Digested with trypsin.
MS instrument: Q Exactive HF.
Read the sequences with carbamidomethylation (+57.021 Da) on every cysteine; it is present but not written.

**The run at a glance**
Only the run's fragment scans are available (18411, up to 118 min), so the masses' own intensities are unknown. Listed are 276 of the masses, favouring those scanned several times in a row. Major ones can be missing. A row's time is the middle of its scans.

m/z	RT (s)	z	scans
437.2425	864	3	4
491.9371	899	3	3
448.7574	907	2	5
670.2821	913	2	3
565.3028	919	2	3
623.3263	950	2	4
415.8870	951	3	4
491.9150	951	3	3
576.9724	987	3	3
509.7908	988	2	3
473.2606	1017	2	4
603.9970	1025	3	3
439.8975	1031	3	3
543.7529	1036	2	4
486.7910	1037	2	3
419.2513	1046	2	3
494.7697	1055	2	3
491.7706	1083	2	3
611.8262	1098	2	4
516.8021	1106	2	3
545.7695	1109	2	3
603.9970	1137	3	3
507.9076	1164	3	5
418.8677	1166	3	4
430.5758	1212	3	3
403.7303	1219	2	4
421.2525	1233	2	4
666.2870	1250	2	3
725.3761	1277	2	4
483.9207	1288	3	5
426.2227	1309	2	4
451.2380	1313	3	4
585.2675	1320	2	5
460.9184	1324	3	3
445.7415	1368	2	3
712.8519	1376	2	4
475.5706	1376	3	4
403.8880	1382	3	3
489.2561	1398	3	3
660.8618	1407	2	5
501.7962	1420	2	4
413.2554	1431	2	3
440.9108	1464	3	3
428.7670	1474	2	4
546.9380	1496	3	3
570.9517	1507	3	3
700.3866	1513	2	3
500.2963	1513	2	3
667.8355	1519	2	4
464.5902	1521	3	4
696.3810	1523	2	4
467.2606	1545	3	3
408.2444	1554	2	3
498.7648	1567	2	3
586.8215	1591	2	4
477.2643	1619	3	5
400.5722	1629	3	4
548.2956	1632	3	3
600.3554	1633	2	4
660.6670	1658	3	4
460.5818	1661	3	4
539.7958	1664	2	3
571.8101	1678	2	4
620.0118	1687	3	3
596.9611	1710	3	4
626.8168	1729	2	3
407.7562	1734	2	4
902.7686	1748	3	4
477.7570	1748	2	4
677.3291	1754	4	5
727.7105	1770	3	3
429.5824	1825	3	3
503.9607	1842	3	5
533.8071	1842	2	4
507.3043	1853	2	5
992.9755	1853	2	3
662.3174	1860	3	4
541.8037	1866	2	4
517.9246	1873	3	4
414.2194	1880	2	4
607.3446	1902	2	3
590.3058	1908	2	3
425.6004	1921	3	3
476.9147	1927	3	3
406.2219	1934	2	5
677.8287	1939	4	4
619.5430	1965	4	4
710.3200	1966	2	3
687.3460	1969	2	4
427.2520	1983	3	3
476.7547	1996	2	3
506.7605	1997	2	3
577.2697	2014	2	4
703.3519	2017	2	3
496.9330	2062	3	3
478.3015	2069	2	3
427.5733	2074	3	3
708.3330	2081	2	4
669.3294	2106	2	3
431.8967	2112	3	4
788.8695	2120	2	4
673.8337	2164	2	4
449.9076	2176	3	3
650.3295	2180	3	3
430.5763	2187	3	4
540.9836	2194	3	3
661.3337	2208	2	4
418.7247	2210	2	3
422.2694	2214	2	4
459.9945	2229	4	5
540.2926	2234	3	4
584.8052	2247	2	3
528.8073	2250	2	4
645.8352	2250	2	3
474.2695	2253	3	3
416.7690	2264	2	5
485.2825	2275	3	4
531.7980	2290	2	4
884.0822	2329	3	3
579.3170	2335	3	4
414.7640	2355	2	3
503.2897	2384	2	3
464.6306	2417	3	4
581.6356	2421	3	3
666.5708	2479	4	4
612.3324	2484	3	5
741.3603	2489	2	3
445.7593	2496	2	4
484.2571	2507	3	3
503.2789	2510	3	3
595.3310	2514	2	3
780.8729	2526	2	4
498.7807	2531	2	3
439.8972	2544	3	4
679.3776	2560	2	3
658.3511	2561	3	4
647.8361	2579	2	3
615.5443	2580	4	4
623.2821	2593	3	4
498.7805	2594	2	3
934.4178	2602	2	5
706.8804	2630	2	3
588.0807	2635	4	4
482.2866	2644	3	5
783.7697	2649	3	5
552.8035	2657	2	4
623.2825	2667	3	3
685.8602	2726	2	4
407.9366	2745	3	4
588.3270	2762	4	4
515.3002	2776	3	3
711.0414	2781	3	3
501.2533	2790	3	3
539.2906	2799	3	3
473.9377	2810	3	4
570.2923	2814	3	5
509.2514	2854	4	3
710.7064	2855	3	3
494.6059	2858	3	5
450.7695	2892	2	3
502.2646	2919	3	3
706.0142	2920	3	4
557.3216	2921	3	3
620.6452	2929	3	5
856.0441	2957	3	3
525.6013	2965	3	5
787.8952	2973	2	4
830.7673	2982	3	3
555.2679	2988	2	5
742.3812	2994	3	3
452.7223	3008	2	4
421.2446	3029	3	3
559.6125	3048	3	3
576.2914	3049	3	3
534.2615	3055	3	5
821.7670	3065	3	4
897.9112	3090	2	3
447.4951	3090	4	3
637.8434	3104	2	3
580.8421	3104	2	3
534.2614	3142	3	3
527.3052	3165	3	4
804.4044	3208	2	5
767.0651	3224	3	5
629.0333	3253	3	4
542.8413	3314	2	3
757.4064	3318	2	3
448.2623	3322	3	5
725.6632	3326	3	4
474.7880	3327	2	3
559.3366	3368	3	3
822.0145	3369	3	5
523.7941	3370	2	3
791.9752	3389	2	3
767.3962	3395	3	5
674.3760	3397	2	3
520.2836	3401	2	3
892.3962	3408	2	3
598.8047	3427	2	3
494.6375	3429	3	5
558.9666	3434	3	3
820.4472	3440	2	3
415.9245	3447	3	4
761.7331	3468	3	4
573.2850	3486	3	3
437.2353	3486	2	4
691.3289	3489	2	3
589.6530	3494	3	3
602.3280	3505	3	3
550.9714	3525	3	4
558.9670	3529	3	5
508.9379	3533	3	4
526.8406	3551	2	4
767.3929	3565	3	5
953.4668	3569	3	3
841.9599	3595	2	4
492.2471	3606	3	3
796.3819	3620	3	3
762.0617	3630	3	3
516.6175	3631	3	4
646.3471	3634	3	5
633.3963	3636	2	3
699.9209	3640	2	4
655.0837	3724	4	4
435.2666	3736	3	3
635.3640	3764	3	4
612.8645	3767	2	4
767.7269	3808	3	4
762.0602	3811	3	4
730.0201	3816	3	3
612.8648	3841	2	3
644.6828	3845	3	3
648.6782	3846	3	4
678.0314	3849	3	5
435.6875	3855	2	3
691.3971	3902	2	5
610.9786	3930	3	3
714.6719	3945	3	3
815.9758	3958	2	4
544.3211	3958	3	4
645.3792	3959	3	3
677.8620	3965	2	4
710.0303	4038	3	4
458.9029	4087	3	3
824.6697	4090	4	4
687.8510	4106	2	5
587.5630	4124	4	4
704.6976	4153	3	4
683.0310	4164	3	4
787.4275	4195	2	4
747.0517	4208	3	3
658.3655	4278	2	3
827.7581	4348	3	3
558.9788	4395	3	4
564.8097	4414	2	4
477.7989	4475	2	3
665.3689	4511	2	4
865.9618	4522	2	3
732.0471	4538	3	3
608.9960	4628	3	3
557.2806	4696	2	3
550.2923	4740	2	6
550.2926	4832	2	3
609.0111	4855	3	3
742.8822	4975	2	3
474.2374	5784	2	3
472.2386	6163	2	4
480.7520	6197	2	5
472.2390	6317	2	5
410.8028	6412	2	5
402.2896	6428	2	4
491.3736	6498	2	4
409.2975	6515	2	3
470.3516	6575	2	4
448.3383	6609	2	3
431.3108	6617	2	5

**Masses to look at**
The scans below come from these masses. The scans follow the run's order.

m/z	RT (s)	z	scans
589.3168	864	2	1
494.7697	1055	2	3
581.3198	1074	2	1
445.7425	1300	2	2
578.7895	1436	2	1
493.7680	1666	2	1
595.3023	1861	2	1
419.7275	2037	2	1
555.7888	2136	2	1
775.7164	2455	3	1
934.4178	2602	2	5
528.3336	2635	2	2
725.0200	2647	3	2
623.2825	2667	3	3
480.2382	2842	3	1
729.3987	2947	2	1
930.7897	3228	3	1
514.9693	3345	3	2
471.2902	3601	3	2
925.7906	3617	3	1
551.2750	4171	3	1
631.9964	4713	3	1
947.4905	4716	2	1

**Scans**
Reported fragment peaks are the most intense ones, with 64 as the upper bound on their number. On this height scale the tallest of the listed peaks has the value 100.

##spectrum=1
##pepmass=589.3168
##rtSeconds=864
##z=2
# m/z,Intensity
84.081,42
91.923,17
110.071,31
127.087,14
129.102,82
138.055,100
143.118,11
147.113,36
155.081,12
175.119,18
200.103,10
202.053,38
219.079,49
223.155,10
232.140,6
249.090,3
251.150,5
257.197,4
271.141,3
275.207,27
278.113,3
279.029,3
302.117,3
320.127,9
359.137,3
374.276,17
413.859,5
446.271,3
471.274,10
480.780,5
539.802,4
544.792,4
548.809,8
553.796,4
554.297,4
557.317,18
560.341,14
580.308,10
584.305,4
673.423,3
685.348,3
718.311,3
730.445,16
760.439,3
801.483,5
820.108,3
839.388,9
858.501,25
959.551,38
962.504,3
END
Candidates:
1) AM(ox)TGAGLADVKK (0.99)
Fragment assignments:
- 84.081: imm. K-NH3
- 129.102: y1-H2O
- 147.113: y1
- 155.081: b2-CH4SO
- 219.079: b2
- 257.197: y2-H2O
- 275.207: y2
- 302.117: b3-H2O
- 320.127: b3
- 359.137: b4-H2O
- 374.276: y3
- 471.274: y10-H2O²⁺
- 544.792: y11-H2O²⁺
- 553.796: y11²⁺
- 554.297: b7-CH4SO
- 557.317: parent-CH4SO²⁺
- 560.341: y5
- 580.308: parent-H2O²⁺
- 673.423: y6
- 730.445: y7
- 801.483: y8
- 858.501: y9
- 959.551: y10

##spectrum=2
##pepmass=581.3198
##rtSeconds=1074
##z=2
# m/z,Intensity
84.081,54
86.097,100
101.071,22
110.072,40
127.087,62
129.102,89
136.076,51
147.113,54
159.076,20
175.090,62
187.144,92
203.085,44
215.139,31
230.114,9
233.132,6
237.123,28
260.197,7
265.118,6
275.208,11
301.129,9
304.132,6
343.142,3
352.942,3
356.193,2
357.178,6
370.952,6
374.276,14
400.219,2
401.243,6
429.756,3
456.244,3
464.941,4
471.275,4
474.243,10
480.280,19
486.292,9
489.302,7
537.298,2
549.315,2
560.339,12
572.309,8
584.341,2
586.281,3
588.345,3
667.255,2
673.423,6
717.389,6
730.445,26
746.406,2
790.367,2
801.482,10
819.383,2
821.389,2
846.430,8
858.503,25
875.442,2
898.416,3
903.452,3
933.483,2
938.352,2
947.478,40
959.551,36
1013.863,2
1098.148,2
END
Against scan 1, the neutral mass is about 15.99 Da lighter. Shared peaks include scan 1's y2, y3, y5, y6, y7, y8, y9 and y10. Moved by the same mass: scan 1's b2 to 203.085, b3 to 304.132.
Candidates:
1) AMTGAGLADVKK (0.99)
Fragment assignments:
- 84.081: imm. K-NH3
- 86.097: imm. L/I
- 129.102: y1-H2O
- 147.113: y1
- 159.076: int TG
- 175.090: a2
- 203.085: b2
- 230.114: int TGA
- 275.208: y2
- 304.132: b3
- 343.142: b4-H2O
- 357.178: int GLAD
- 374.276: y3
- 401.243: y8²⁺
- 429.756: y9²⁺
- 471.275: y10-H2O²⁺
- 480.280: y10²⁺
- 489.302: y4
- 560.339: y5
- 572.309: parent-H2O²⁺
- 673.423: y6
- 730.445: y7
- 801.482: y8
- 858.503: y9
- 959.551: y10
Probable second peptide in the scan: TITEEIRDGK (2+, m/z 581.31): b2 215.139, y5 588.345, y6 717.389, y7 846.430, y8 947.478

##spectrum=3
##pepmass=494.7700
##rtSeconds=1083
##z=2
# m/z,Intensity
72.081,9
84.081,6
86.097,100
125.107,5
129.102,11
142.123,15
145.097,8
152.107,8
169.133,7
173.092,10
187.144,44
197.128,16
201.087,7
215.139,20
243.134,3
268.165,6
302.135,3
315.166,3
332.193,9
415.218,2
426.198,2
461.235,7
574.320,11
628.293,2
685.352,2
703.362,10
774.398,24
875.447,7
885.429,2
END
Candidates:
1) LTAEIENAK (0.98)
Fragment assignments:
- 84.081: imm. K-NH3
- 86.097: imm. L/I
- 129.102: y1-H2O
- 145.097: int TA-CO
- 173.092: int TA
- 187.144: a2
- 197.128: b2-H2O
- 201.087: int AE
- 215.139: b2
- 243.134: int EI
- 268.165: b3-H2O
- 302.135: int TAE
- 315.166: y3-NH3
- 332.193: y3
- 415.218: b4
- 461.235: y4
- 574.320: y5
- 685.352: y6-H2O
- 703.362: y6
- 774.398: y7
- 875.447: y8

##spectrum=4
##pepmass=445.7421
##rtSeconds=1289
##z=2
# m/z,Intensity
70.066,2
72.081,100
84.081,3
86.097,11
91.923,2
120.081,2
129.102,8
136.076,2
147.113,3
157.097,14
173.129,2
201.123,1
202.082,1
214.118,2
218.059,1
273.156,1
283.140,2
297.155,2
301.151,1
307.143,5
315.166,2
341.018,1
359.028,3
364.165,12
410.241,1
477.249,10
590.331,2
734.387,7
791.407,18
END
Candidates:
1) VGGSILGCK (0.99)
Fragment assignments:
- 72.081: imm. V
- 84.081: imm. K-NH3
- 86.097: imm. L/I
- 129.102: a2
- 147.113: y1
- 157.097: b2
- 173.129: int SI-CO
- 201.123: int SI
- 202.082: int GGS
- 214.118: b3
- 218.059: int GC
- 273.156: a4
- 283.140: b4-H2O
- 301.151: b4
- 307.143: y2
- 315.166: int GGSI
- 364.165: y3
- 477.249: y4
- 590.331: y5
- 734.387: y7
- 791.407: y8

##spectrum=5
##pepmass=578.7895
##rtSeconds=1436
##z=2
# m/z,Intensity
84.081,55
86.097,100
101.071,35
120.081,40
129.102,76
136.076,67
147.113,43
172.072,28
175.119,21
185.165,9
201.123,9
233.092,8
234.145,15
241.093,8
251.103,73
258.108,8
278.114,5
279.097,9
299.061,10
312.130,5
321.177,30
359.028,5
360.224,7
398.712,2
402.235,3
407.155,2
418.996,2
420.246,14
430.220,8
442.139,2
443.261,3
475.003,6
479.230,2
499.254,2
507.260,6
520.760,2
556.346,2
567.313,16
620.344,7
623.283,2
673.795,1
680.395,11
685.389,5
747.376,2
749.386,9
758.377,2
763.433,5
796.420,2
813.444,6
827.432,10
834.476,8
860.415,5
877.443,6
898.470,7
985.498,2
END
Candidates:
1) NGSAM(ox)LFVSSK (0.99)
Fragment assignments:
- 84.081: imm. K-NH3
- 86.097: imm. L/I
- 120.081: imm. F
- 129.102: y1-H2O
- 147.113: y1
- 172.072: b2
- 234.145: y2
- 241.093: b3-H2O
- 312.130: b4-H2O
- 321.177: y3
- 402.235: y4-H2O
- 420.246: y4
- 479.230: int AM(ox)LF
- 507.260: int M(ox)LFV
- 567.313: y5
- 680.395: y6
- 763.433: y7-CH4SO
- 827.432: y7
- 834.476: y8-CH4SO
- 898.470: y8
- 985.498: y9

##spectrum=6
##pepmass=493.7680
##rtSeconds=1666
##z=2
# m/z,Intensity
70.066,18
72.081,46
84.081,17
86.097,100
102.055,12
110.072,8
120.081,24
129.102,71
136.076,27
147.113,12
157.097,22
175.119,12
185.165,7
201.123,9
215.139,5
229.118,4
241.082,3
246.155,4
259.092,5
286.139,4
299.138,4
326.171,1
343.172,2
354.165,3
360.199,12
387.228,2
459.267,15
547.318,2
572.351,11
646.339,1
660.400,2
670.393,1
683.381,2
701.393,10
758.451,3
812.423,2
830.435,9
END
Candidates:
1) GVEELVNAR (0.99)
Fragment assignments:
- 72.081: imm. V
- 86.097: imm. L/I
- 102.055: imm. E
- 129.102: a2
- 157.097: b2
- 175.119: y1
- 201.123: int VE-CO
- 229.118: int VE
- 241.082: int EE-H2O
- 246.155: y2
- 259.092: int EE
- 286.139: b3
- 343.172: y3-NH3
- 360.199: y3
- 459.267: y4
- 572.351: y5
- 683.381: y6-H2O
- 701.393: y6
- 830.435: y7

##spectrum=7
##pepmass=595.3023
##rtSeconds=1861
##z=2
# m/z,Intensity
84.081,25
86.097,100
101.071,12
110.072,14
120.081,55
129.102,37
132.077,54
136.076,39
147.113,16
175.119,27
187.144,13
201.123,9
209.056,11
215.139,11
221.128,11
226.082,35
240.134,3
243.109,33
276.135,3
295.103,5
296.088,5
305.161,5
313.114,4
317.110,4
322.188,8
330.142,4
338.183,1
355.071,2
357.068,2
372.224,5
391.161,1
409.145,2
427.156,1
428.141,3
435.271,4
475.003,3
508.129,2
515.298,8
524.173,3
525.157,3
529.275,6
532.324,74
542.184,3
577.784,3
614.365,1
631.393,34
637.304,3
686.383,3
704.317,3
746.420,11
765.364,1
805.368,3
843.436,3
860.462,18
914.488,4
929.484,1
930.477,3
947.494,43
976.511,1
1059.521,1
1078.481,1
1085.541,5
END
Candidates:
1) NQSNDVPLFR (0.50)
2) NQSNDVPIFR (0.50)
Leucine and isoleucine cannot be told apart here.
Fragment assignments (best match):
- 86.097: imm. L/I
- 101.071: imm. Q
- 120.081: imm. F
- 175.119: y1
- 226.082: b2-NH3
- 243.109: b2
- 305.161: y2-NH3
- 313.114: b3-NH3
- 317.110: int SND
- 322.188: y2
- 330.142: b3
- 427.156: b4-NH3
- 435.271: y3
- 515.298: y4-NH3
- 529.275: y9-H2O²⁺
- 532.324: y4
- 542.184: b5-NH3
- 614.365: y5-NH3
- 631.393: y5
- 746.420: y6
- 843.436: y7-NH3
- 860.462: y7
- 929.484: y8-H2O
- 947.494: y8

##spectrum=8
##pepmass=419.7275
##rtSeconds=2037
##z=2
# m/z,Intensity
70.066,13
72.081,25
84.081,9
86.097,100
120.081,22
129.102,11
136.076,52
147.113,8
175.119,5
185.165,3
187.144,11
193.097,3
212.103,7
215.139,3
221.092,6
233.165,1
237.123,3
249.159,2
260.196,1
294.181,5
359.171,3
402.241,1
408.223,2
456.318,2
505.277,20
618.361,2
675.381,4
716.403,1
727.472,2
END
Candidates:
1) YGIPNFK (0.99)
Fragment assignments:
- 70.066: imm. P
- 84.081: imm. K-NH3
- 86.097: imm. L/I
- 120.081: imm. F
- 129.102: y1-H2O
- 136.076: imm. Y
- 147.113: y1
- 193.097: a2
- 212.103: int PN
- 221.092: b2
- 294.181: y2
- 359.171: int PNF
- 408.223: y3
- 505.277: y4
- 618.361: y5
- 675.381: y6

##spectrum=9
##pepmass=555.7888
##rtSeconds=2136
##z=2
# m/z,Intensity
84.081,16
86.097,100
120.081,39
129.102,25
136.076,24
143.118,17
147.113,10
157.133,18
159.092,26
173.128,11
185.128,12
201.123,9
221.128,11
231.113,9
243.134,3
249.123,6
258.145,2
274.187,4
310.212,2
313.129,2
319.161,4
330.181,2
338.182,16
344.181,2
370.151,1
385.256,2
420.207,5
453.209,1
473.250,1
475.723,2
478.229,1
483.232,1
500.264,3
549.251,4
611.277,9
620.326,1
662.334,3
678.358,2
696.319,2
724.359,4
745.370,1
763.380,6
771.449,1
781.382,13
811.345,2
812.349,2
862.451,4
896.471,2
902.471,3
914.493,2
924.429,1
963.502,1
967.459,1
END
Candidates:
1) FTVTLETN(deam)GK (0.95)
Fragment assignments:
- 84.081: imm. K-NH3
- 86.097: imm. L/I
- 120.081: imm. F
- 129.102: y1-H2O
- 147.113: y1
- 173.128: int TV-CO
- 201.123: int TV
- 221.128: a2
- 231.113: b2-H2O
- 243.134: int LE
- 249.123: b2
- 319.161: y3
- 330.181: b3-H2O
- 344.181: int TLE
- 420.207: y4
- 473.250: y9-H2O²⁺
- 549.251: y5
- 662.334: y6
- 745.370: y7-H2O
- 763.380: y7
- 862.451: y8
- 963.502: y9

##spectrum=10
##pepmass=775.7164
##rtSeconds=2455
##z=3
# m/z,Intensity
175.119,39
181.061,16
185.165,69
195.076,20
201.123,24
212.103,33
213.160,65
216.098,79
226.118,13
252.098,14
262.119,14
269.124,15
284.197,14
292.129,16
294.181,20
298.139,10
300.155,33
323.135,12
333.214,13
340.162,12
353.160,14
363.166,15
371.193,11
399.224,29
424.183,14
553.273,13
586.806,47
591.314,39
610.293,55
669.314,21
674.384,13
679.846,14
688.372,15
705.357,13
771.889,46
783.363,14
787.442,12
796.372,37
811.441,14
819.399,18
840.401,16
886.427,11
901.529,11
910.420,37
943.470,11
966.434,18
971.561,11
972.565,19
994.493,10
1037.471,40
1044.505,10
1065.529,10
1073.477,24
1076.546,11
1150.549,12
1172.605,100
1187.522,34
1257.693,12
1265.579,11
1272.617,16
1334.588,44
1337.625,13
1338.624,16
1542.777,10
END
Candidates:
1) NPGATLNDPSWPYTHNNLSVK (0.99)
Fragment assignments:
- 195.076: b2-NH3
- 212.103: b2
- 226.118: int PGA
- 252.098: b3-NH3
- 269.124: b3
- 323.135: b4-NH3
- 333.214: y3
- 340.162: b4
- 424.183: b5-NH3
- 586.806: y10²⁺
- 674.384: y6
- 679.846: y11²⁺
- 771.889: y13²⁺
- 783.363: b8
- 811.441: y7
- 886.427: y15²⁺
- 1172.605: y10
- 1542.777: y13
Probable second peptide in the scan: VLADLAM(ox)NNPEAFK (2+, m/z 774.89): b2 213.160, b3 284.197, y2 294.181, b4 399.224, y5 591.314, y6 705.357, y7 819.399, y8 966.434, y9 1037.471, y10 1150.549, y11 1265.579

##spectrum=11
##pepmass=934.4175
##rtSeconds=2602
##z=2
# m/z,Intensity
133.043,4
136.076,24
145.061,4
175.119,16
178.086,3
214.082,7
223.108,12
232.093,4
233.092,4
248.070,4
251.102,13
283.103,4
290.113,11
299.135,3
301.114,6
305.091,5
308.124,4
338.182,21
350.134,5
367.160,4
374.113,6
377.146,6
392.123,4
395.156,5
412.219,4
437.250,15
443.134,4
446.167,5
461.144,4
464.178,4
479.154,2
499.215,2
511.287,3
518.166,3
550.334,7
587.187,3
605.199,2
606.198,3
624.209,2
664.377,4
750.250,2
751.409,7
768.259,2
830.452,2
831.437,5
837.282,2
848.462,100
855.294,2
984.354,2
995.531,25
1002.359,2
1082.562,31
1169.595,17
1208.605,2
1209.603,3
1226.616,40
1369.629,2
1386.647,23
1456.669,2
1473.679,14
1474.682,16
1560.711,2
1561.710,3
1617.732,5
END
Candidates:
1) YSGSSCGSSFPSNLVYR (0.99)
Fragment assignments:
- 133.043: imm. C(cam)
- 136.076: imm. Y
- 145.061: int SG
- 175.119: y1
- 214.082: int SGS-H2O
- 223.108: a2
- 232.093: int SGS
- 233.092: b2-H2O
- 248.070: int SC
- 251.102: b2
- 290.113: b3-H2O
- 299.135: int PSN
- 305.091: int SCG
- 308.124: b3
- 338.182: y2
- 367.160: a4
- 377.146: b4-H2O
- 392.123: int GSSC
- 395.156: b4
- 412.219: int PSNL
- 437.250: y3
- 464.178: b5-H2O
- 511.287: int PSNLV
- 550.334: y4
- 624.209: b6-H2O
- 664.377: y5
- 751.409: y6
- 768.259: b8-H2O
- 830.452: y7-H2O
- 831.437: y7-NH3
- 848.462: y7
- 855.294: b9-H2O
- 995.531: y8
- 1002.359: b10-H2O
- 1082.562: y9
- 1169.595: y10
- 1208.605: y11-H2O
- 1209.603: y11-H2O iso1
- 1226.616: y11
- 1369.629: y12-NH3
- 1386.647: y12
- 1473.679: y13
- 1474.682: y13 iso1
- 1560.711: y14
- 1561.710: y14 iso1
- 1617.732: y15

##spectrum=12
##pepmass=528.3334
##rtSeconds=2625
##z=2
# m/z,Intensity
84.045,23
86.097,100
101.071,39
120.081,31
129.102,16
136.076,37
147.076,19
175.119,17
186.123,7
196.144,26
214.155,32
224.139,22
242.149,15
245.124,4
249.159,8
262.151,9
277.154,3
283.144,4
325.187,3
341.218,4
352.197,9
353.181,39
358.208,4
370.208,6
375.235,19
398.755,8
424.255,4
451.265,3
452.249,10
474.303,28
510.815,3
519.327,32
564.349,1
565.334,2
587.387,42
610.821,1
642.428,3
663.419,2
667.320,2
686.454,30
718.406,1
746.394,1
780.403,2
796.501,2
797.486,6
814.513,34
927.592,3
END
Candidates:
1) QLQVLVLSR (0.99)
Fragment assignments:
- 84.045: imm. Q-NH3
- 86.097: imm. L/I
- 101.071: a1
- 175.119: y1
- 214.155: a2
- 224.139: b2-H2O
- 242.149: b2
- 245.124: y2-NH3
- 262.151: y2
- 341.218: int LQV
- 352.197: b3-H2O
- 353.181: b3-NH3
- 358.208: y3-NH3
- 370.208: b3
- 375.235: y3
- 398.755: y7-H2O²⁺
- 451.265: b4-H2O
- 452.249: b4-NH3
- 474.303: y4
- 519.327: parent-H2O²⁺
- 564.349: b5-H2O
- 565.334: b5-NH3
- 587.387: y5
- 663.419: b6-H2O
- 686.454: y6
- 796.501: y7-H2O
- 797.486: y7-NH3
- 814.513: y7
- 927.592: y8

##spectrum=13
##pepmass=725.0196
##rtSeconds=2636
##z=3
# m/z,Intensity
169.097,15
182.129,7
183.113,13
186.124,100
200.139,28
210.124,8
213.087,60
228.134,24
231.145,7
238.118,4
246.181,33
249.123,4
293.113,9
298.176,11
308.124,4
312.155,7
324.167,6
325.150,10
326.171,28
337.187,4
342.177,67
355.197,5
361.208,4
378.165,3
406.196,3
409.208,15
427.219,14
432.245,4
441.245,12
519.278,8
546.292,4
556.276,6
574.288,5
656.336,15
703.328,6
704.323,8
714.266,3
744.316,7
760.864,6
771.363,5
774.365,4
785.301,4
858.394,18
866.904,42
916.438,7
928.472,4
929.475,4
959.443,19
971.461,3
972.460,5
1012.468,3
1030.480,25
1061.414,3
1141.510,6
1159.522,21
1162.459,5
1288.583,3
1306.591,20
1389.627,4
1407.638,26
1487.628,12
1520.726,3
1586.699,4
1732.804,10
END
Candidates:
1) NVQVPDITFEATSDHSADVK (0.99)
Fragment assignments:
- 186.124: a2
- 200.139: int VQ-CO
- 213.087: int PD
- 228.134: int VQ
- 246.181: y2
- 249.123: int TF
- 312.155: int VPD
- 324.167: b3-H2O
- 325.150: b3-NH3
- 326.171: int PDI
- 342.177: b3
- 361.208: y3
- 378.165: int TFE
- 427.219: int PDIT
- 432.245: y4
- 441.245: b4
- 519.278: y5
- 574.288: int PDITF
- 656.336: y6
- 703.328: int PDITFE
- 704.323: y13²⁺
- 760.864: y14²⁺
- 771.363: y7
- 858.394: y8
- 866.904: y16²⁺
- 916.438: y17²⁺
- 959.443: y9
- 971.461: y18-H2O²⁺
- 1012.468: y10-H2O
- 1030.480: y10
- 1141.510: y11-H2O
- 1159.522: y11
- 1288.583: y12-H2O
- 1306.591: y12
- 1389.627: y13-H2O
- 1407.638: y13
- 1520.726: y14
- 1732.804: y16

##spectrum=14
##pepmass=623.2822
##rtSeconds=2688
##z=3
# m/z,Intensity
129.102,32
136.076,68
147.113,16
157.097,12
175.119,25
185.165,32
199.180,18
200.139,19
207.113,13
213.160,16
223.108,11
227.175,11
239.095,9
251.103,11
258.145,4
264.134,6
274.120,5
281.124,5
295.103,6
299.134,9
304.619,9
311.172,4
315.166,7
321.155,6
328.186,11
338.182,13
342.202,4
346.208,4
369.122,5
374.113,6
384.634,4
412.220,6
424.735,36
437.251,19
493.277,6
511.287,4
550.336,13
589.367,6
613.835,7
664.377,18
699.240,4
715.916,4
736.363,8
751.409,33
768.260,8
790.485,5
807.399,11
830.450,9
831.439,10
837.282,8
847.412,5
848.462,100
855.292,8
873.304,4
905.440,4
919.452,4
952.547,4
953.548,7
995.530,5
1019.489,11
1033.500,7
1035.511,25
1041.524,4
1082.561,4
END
Same neutral mass as scan 11, in a different charge state. Recurring here: that scan's y2, y3, y4, y5, y6, y7, y8 and y9.
Candidates:
1) YSGSSCGSSFPSNLVYR (0.99)
Fragment assignments:
- 136.076: imm. Y
- 175.119: y1
- 185.165: int LV-CO
- 213.160: int LV
- 223.108: a2
- 251.103: b2
- 281.124: int PSN-H2O
- 299.134: int PSN
- 315.166: int SNL
- 321.155: y2-NH3
- 338.182: y2
- 412.220: int PSNL
- 424.735: y7²⁺
- 437.251: y3
- 511.287: int PSNLV
- 550.336: y4
- 664.377: y5
- 699.240: b7
- 751.409: y6
- 768.260: b8-H2O
- 830.450: y7-H2O
- 831.439: y7-NH3
- 848.462: y7
- 855.292: b9-H2O
- 873.304: b9
- 995.530: y8
- 1082.561: y9

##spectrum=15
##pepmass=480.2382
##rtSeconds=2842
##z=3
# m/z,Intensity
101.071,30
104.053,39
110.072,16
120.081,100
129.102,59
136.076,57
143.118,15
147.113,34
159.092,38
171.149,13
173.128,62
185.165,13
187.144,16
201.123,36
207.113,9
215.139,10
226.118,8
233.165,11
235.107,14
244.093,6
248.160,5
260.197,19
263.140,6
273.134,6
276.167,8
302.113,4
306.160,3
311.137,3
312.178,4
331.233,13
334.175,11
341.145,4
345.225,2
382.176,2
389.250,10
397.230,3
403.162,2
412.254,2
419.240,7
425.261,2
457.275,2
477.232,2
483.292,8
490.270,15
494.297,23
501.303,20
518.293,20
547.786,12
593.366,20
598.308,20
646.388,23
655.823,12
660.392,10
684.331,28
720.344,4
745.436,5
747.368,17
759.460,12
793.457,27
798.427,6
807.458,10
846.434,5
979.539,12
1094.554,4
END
Candidates:
1) AGDTDWFKEITR (0.99)
Fragment assignments:
- 101.071: a2
- 120.081: imm. F
- 159.092: imm. W
- 244.093: b3
- 276.167: y2
- 389.250: y3
- 397.230: y6²⁺
- 403.162: int TDW
- 490.270: y7²⁺
- 518.293: y4
- 547.786: y8²⁺
- 598.308: y9²⁺
- 646.388: y5
- 655.823: y10²⁺
- 684.331: y11²⁺
- 793.457: y6
- 979.539: y7
- 1094.554: y8

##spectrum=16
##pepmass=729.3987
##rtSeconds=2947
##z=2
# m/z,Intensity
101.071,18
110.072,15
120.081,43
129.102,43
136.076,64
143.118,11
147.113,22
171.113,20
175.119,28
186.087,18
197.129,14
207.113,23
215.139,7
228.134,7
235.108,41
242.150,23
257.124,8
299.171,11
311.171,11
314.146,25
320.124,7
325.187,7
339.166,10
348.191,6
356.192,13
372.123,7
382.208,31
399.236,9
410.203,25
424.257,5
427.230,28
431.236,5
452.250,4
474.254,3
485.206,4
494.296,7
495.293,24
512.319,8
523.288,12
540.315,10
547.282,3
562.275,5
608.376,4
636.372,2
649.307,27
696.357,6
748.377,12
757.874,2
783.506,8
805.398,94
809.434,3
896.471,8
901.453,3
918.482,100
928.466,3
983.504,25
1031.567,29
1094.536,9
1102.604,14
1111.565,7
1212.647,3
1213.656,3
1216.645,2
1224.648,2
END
Candidates:
1) LGANAILGVSLACAQ (0.90)
Fragment assignments:
- 101.071: imm. Q
- 143.118: a2
- 171.113: b2
- 186.087: int AN
- 242.150: b3
- 339.166: b4-NH3
- 356.192: b4
- 410.203: b5-NH3
- 427.230: b5
- 523.288: b6-NH3
- 540.315: b6
- 562.275: y5
- 636.372: b7-NH3
- 649.307: y6
- 748.377: y7
- 805.398: y8
- 901.453: y9-NH3
- 918.482: y9
- 1031.567: y10
- 1102.604: y11
- 1216.645: y12

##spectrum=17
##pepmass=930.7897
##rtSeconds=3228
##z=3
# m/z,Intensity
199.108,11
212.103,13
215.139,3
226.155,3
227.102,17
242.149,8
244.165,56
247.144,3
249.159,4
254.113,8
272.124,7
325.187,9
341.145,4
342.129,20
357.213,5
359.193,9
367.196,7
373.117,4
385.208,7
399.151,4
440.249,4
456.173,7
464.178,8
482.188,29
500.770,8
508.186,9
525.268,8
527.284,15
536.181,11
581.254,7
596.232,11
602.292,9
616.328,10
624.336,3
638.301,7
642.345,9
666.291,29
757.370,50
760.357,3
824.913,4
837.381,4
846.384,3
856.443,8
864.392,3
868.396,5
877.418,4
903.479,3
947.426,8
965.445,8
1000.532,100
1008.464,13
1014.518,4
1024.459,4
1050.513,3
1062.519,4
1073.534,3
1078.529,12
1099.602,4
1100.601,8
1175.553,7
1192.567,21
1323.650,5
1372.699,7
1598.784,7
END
Candidates:
1) LQGM(ox)GYPTTINPEDGTVPSSISAVDPK (0.99)
Fragment assignments:
- 199.108: int PT
- 212.103: int NP
- 215.139: int TI
- 226.155: y2-H2O
- 227.102: int PE
- 242.149: b2
- 244.165: y2
- 254.113: int PSS-H2O
- 272.124: int PSS
- 325.187: int INP
- 341.145: int NPE
- 342.129: int PED
- 359.193: y3
- 385.208: int TVPS
- 399.151: int PEDG
- 440.249: y4-H2O
- 456.173: int NPED
- 500.770: y10²⁺
- 527.284: int PTTIN
- 602.292: b6-CH4SO
- 616.328: y6
- 624.336: int PTTINP
- 638.301: a6
- 666.291: b6
- 846.384: b8-H2O
- 864.392: b8
- 903.479: y9
- 947.426: b9-H2O
- 965.445: b9
- 1000.532: y10
- 1014.518: y20²⁺
- 1078.529: b10
- 1099.602: y11
- 1175.553: b11-NH3
- 1192.567: b11
- 1372.699: y14
- 1598.784: y16

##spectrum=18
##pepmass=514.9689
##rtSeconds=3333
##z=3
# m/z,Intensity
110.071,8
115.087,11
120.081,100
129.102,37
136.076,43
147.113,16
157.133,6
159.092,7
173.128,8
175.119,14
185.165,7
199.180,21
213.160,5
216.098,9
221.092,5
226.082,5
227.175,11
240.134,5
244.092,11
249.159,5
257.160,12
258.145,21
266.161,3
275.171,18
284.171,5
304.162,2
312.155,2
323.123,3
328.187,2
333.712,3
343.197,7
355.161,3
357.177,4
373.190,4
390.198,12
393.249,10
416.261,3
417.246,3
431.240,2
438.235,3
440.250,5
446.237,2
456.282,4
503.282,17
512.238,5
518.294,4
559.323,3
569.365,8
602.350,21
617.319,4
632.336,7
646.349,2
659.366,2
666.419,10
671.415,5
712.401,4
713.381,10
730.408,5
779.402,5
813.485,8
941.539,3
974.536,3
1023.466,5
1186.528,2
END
Candidates:
1) ILKVDPFQVLDQK (0.99)
Fragment assignments:
- 120.081: imm. F
- 129.102: y1-H2O
- 147.113: y1
- 185.165: int VL-CO
- 199.180: a2
- 213.160: int VL
- 216.098: int DQ-CO
- 227.175: b2
- 244.092: int DQ
- 257.160: y2-H2O
- 258.145: y2-NH3
- 275.171: y2
- 312.155: int VDP
- 328.187: int VLD
- 333.712: b6²⁺
- 343.197: int KVD
- 357.177: int LDQ
- 390.198: y3
- 440.250: int KVDP
- 456.282: int LKVD
- 503.282: y4
- 569.365: b5
- 602.350: y5
- 666.419: b6
- 712.401: y6-H2O
- 713.381: y6-NH3
- 730.408: y6
- 813.485: b7
- 941.539: b8
- 974.536: y8

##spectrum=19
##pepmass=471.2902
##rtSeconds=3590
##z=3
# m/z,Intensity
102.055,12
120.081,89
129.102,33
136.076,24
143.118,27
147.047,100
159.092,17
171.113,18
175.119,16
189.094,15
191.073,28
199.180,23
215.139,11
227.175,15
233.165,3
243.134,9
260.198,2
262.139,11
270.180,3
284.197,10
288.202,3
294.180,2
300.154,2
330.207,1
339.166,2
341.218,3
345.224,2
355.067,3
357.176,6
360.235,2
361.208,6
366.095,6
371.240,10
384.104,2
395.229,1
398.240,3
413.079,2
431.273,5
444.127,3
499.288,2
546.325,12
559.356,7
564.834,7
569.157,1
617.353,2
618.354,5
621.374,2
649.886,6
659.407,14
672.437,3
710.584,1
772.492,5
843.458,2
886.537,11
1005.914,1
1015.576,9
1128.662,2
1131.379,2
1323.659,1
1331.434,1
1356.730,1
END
Candidates:
1) IGIIENLLGKVDK (0.99)
Fragment assignments:
- 102.055: imm. E
- 129.102: y1-H2O
- 143.118: a2
- 171.113: b2
- 262.139: y2
- 284.197: b3
- 330.207: y6²⁺
- 339.166: int IEN-H2O
- 341.218: int NLL
- 357.176: int IEN
- 361.208: y3
- 398.240: int NLLG
- 499.288: y9-H2O²⁺
- 546.325: y5
- 564.834: y10²⁺
- 621.374: y11²⁺
- 649.886: y12²⁺
- 659.407: y6
- 772.492: y7
- 886.537: y8
- 1015.576: y9
- 1128.662: y10

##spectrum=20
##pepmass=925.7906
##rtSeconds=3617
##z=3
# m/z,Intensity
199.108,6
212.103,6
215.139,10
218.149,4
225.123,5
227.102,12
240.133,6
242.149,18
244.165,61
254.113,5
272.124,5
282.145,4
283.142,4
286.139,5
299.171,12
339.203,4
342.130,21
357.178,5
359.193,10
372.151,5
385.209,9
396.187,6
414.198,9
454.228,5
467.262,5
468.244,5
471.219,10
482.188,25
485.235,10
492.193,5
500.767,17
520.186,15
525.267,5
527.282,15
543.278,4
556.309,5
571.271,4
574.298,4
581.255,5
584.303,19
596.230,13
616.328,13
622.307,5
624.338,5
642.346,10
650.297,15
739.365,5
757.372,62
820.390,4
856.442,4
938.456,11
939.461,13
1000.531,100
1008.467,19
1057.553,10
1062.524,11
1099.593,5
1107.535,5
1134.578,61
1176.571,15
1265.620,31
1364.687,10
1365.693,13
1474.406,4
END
Candidates:
1) LQGMGYPTTINPEDGTVPSSISAVDPK isolated at M+1 (0.90)
Fragment assignments:
- 225.123: b2-NH3
- 242.149: b2
- 244.165: y2
- 254.113: int PSS-H2O
- 272.124: int PSS
- 282.145: b3-NH3
- 286.139: int AVD
- 299.171: b3
- 342.130: int PED
- 359.193: y3
- 385.209: int TVPS
- 454.228: int INPE
- 500.767: y10²⁺
- 527.282: int PTTIN
- 543.278: int PSSISA
- 616.328: y6
- 624.338: int PTTINP
- 650.297: b6
- 1000.531: y10
- 1062.524: b10
- 1099.593: y11
- 1176.571: b11

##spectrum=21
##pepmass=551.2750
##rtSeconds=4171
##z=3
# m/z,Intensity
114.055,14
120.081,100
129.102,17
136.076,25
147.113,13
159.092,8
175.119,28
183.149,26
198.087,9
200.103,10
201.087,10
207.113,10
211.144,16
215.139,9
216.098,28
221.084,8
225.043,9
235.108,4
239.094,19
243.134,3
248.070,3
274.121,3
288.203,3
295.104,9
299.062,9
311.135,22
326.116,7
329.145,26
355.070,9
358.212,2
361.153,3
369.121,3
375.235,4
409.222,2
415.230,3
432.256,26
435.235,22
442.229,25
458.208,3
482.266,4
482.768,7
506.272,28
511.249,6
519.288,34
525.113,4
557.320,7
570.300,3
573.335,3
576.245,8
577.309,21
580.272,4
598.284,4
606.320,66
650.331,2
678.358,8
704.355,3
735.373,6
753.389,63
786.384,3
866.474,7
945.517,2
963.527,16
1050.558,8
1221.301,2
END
Candidates:
1) (ac)-ASQLCSPIFSSGSLR (0.99)
Fragment assignments:
- 114.055: b1
- 120.081: imm. F
- 175.119: y1
- 183.149: int PI-CO
- 198.087: int SQ-H2O
- 201.087: b2
- 207.113: int FS-CO
- 211.144: int PI
- 216.098: int SQ
- 235.108: int FS
- 248.070: int CS
- 274.121: int LC
- 288.203: y2
- 311.135: b3-H2O
- 329.145: b3
- 358.212: y3-NH3
- 361.153: int LCS
- 375.235: y3
- 415.230: y4-NH3
- 432.256: y4
- 442.229: b4
- 458.208: int LCSP
- 482.266: y9²⁺
- 519.288: y5
- 606.320: y6
- 735.373: y7-H2O
- 753.389: y7
- 866.474: y8
- 945.517: y9-H2O
- 963.527: y9
- 1050.558: y10

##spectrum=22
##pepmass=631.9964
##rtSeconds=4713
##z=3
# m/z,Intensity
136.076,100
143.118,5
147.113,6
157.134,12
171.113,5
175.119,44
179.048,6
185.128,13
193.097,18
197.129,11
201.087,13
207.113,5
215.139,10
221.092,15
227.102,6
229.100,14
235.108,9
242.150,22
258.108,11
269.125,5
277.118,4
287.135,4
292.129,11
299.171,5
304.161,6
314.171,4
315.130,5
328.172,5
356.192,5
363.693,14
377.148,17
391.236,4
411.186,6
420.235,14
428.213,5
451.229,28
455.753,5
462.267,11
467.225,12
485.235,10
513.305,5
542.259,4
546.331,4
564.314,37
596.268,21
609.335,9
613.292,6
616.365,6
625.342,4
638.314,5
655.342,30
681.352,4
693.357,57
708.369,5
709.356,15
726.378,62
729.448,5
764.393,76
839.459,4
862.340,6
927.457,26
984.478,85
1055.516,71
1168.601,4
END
Candidates:
1) IQEGINALAGYAEIFER (0.98)
Fragment assignments:
- 136.076: imm. Y
- 143.118: int GI-CO
- 157.134: int AL-CO
- 171.113: int GI
- 175.119: y1
- 185.128: int AL
- 193.097: int GY-CO
- 201.087: int AE
- 207.113: int YA-CO
- 221.092: int GY
- 235.108: int YA
- 242.150: b2
- 258.108: int QE
- 277.118: int FE
- 287.135: y2-NH3
- 292.129: int AGY
- 299.171: int INA
- 304.161: y2
- 314.171: int AEI
- 315.130: int QEG
- 356.192: int GINA
- 411.186: b4-NH3
- 428.213: b4
- 451.229: y3
- 564.314: y4
- 638.314: b6-NH3
- 655.342: b6
- 693.357: y5
- 708.369: b7-H2O
- 709.356: b7-NH3
- 726.378: b7
- 764.393: y6
- 839.459: b8
- 927.457: y7
- 984.478: y8
- 1055.516: y9
- 1168.601: y10

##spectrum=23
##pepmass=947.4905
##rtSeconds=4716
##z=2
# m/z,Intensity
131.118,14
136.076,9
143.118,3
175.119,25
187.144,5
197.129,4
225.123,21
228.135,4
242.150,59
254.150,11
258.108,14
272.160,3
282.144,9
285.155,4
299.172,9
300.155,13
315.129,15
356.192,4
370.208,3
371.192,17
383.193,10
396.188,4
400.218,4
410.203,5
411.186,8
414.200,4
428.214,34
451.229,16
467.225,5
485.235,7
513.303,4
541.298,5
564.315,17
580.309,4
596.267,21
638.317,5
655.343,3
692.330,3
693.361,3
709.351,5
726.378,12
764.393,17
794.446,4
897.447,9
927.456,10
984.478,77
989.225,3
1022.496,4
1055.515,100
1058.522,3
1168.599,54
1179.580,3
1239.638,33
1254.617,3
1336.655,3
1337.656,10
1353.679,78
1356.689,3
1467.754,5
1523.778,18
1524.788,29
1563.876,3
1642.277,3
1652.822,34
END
Same neutral mass as scan 22, in a different charge state and at about the same time. Shared peaks include that scan's y3, y4, y5, y6, y7, y8, y9 and y10.
Candidates:
1) IQEGINALAGYAEIFER (0.99)
Fragment assignments:
- 136.076: imm. Y
- 175.119: y1
- 225.123: b2-NH3
- 228.135: int IN
- 242.150: b2
- 258.108: int QE
- 282.144: int EGI-H2O
- 285.155: int GIN
- 299.172: int INA
- 300.155: int EGI
- 315.129: int QEG
- 356.192: int GINA
- 370.208: int NALA
- 371.192: b3
- 400.218: a4
- 410.203: b4-H2O
- 411.186: b4-NH3
- 414.200: int EGIN
- 428.214: b4
- 451.229: y3
- 513.303: a5
- 541.298: b5
- 564.315: y4
- 638.317: b6-NH3
- 655.343: b6
- 693.361: y5
- 709.351: b7-NH3
- 726.378: b7
- 764.393: y6
- 927.456: y7
- 984.478: y8
- 1055.515: y9
- 1168.599: y10
- 1239.638: y11
- 1336.655: y12-NH3
- 1353.679: y12
- 1523.778: y14
- 1524.788: y14 iso1
- 1652.822: y15

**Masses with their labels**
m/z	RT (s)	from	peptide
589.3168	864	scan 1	AM(ox)TGAGLADVKK
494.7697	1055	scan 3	LTAEIENAK
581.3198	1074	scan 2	AMTGAGLADVKK
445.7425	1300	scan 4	VGGSILGCK
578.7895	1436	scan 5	NGSAM(ox)LFVSSK
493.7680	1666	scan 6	GVEELVNAR
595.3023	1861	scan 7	NQSNDVPLFR (I or L uncertain)
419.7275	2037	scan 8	YGIPNFK
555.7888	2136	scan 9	FTVTLETN(deam)GK
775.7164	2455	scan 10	NPGATLNDPSWPYTHNNLSVK
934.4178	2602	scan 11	YSGSSCGSSFPSNLVYR
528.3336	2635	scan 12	QLQVLVLSR
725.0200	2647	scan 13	NVQVPDITFEATSDHSADVK
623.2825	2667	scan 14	YSGSSCGSSFPSNLVYR
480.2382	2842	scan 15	AGDTDWFKEITR
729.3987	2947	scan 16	LGANAILGVSLACAQ
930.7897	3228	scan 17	LQGM(ox)GYPTTINPEDGTVPSSISAVDPK
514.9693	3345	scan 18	ILKVDPFQVLDQK
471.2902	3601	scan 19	IGIIENLLGKVDK
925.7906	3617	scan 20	LQGMGYPTTINPEDGTVPSSISAVDPK isolated at M+1
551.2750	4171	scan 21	(ac)-ASQLCSPIFSSGSLR
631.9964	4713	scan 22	IQEGINALAGYAEIFER
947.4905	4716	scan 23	IQEGINALAGYAEIFER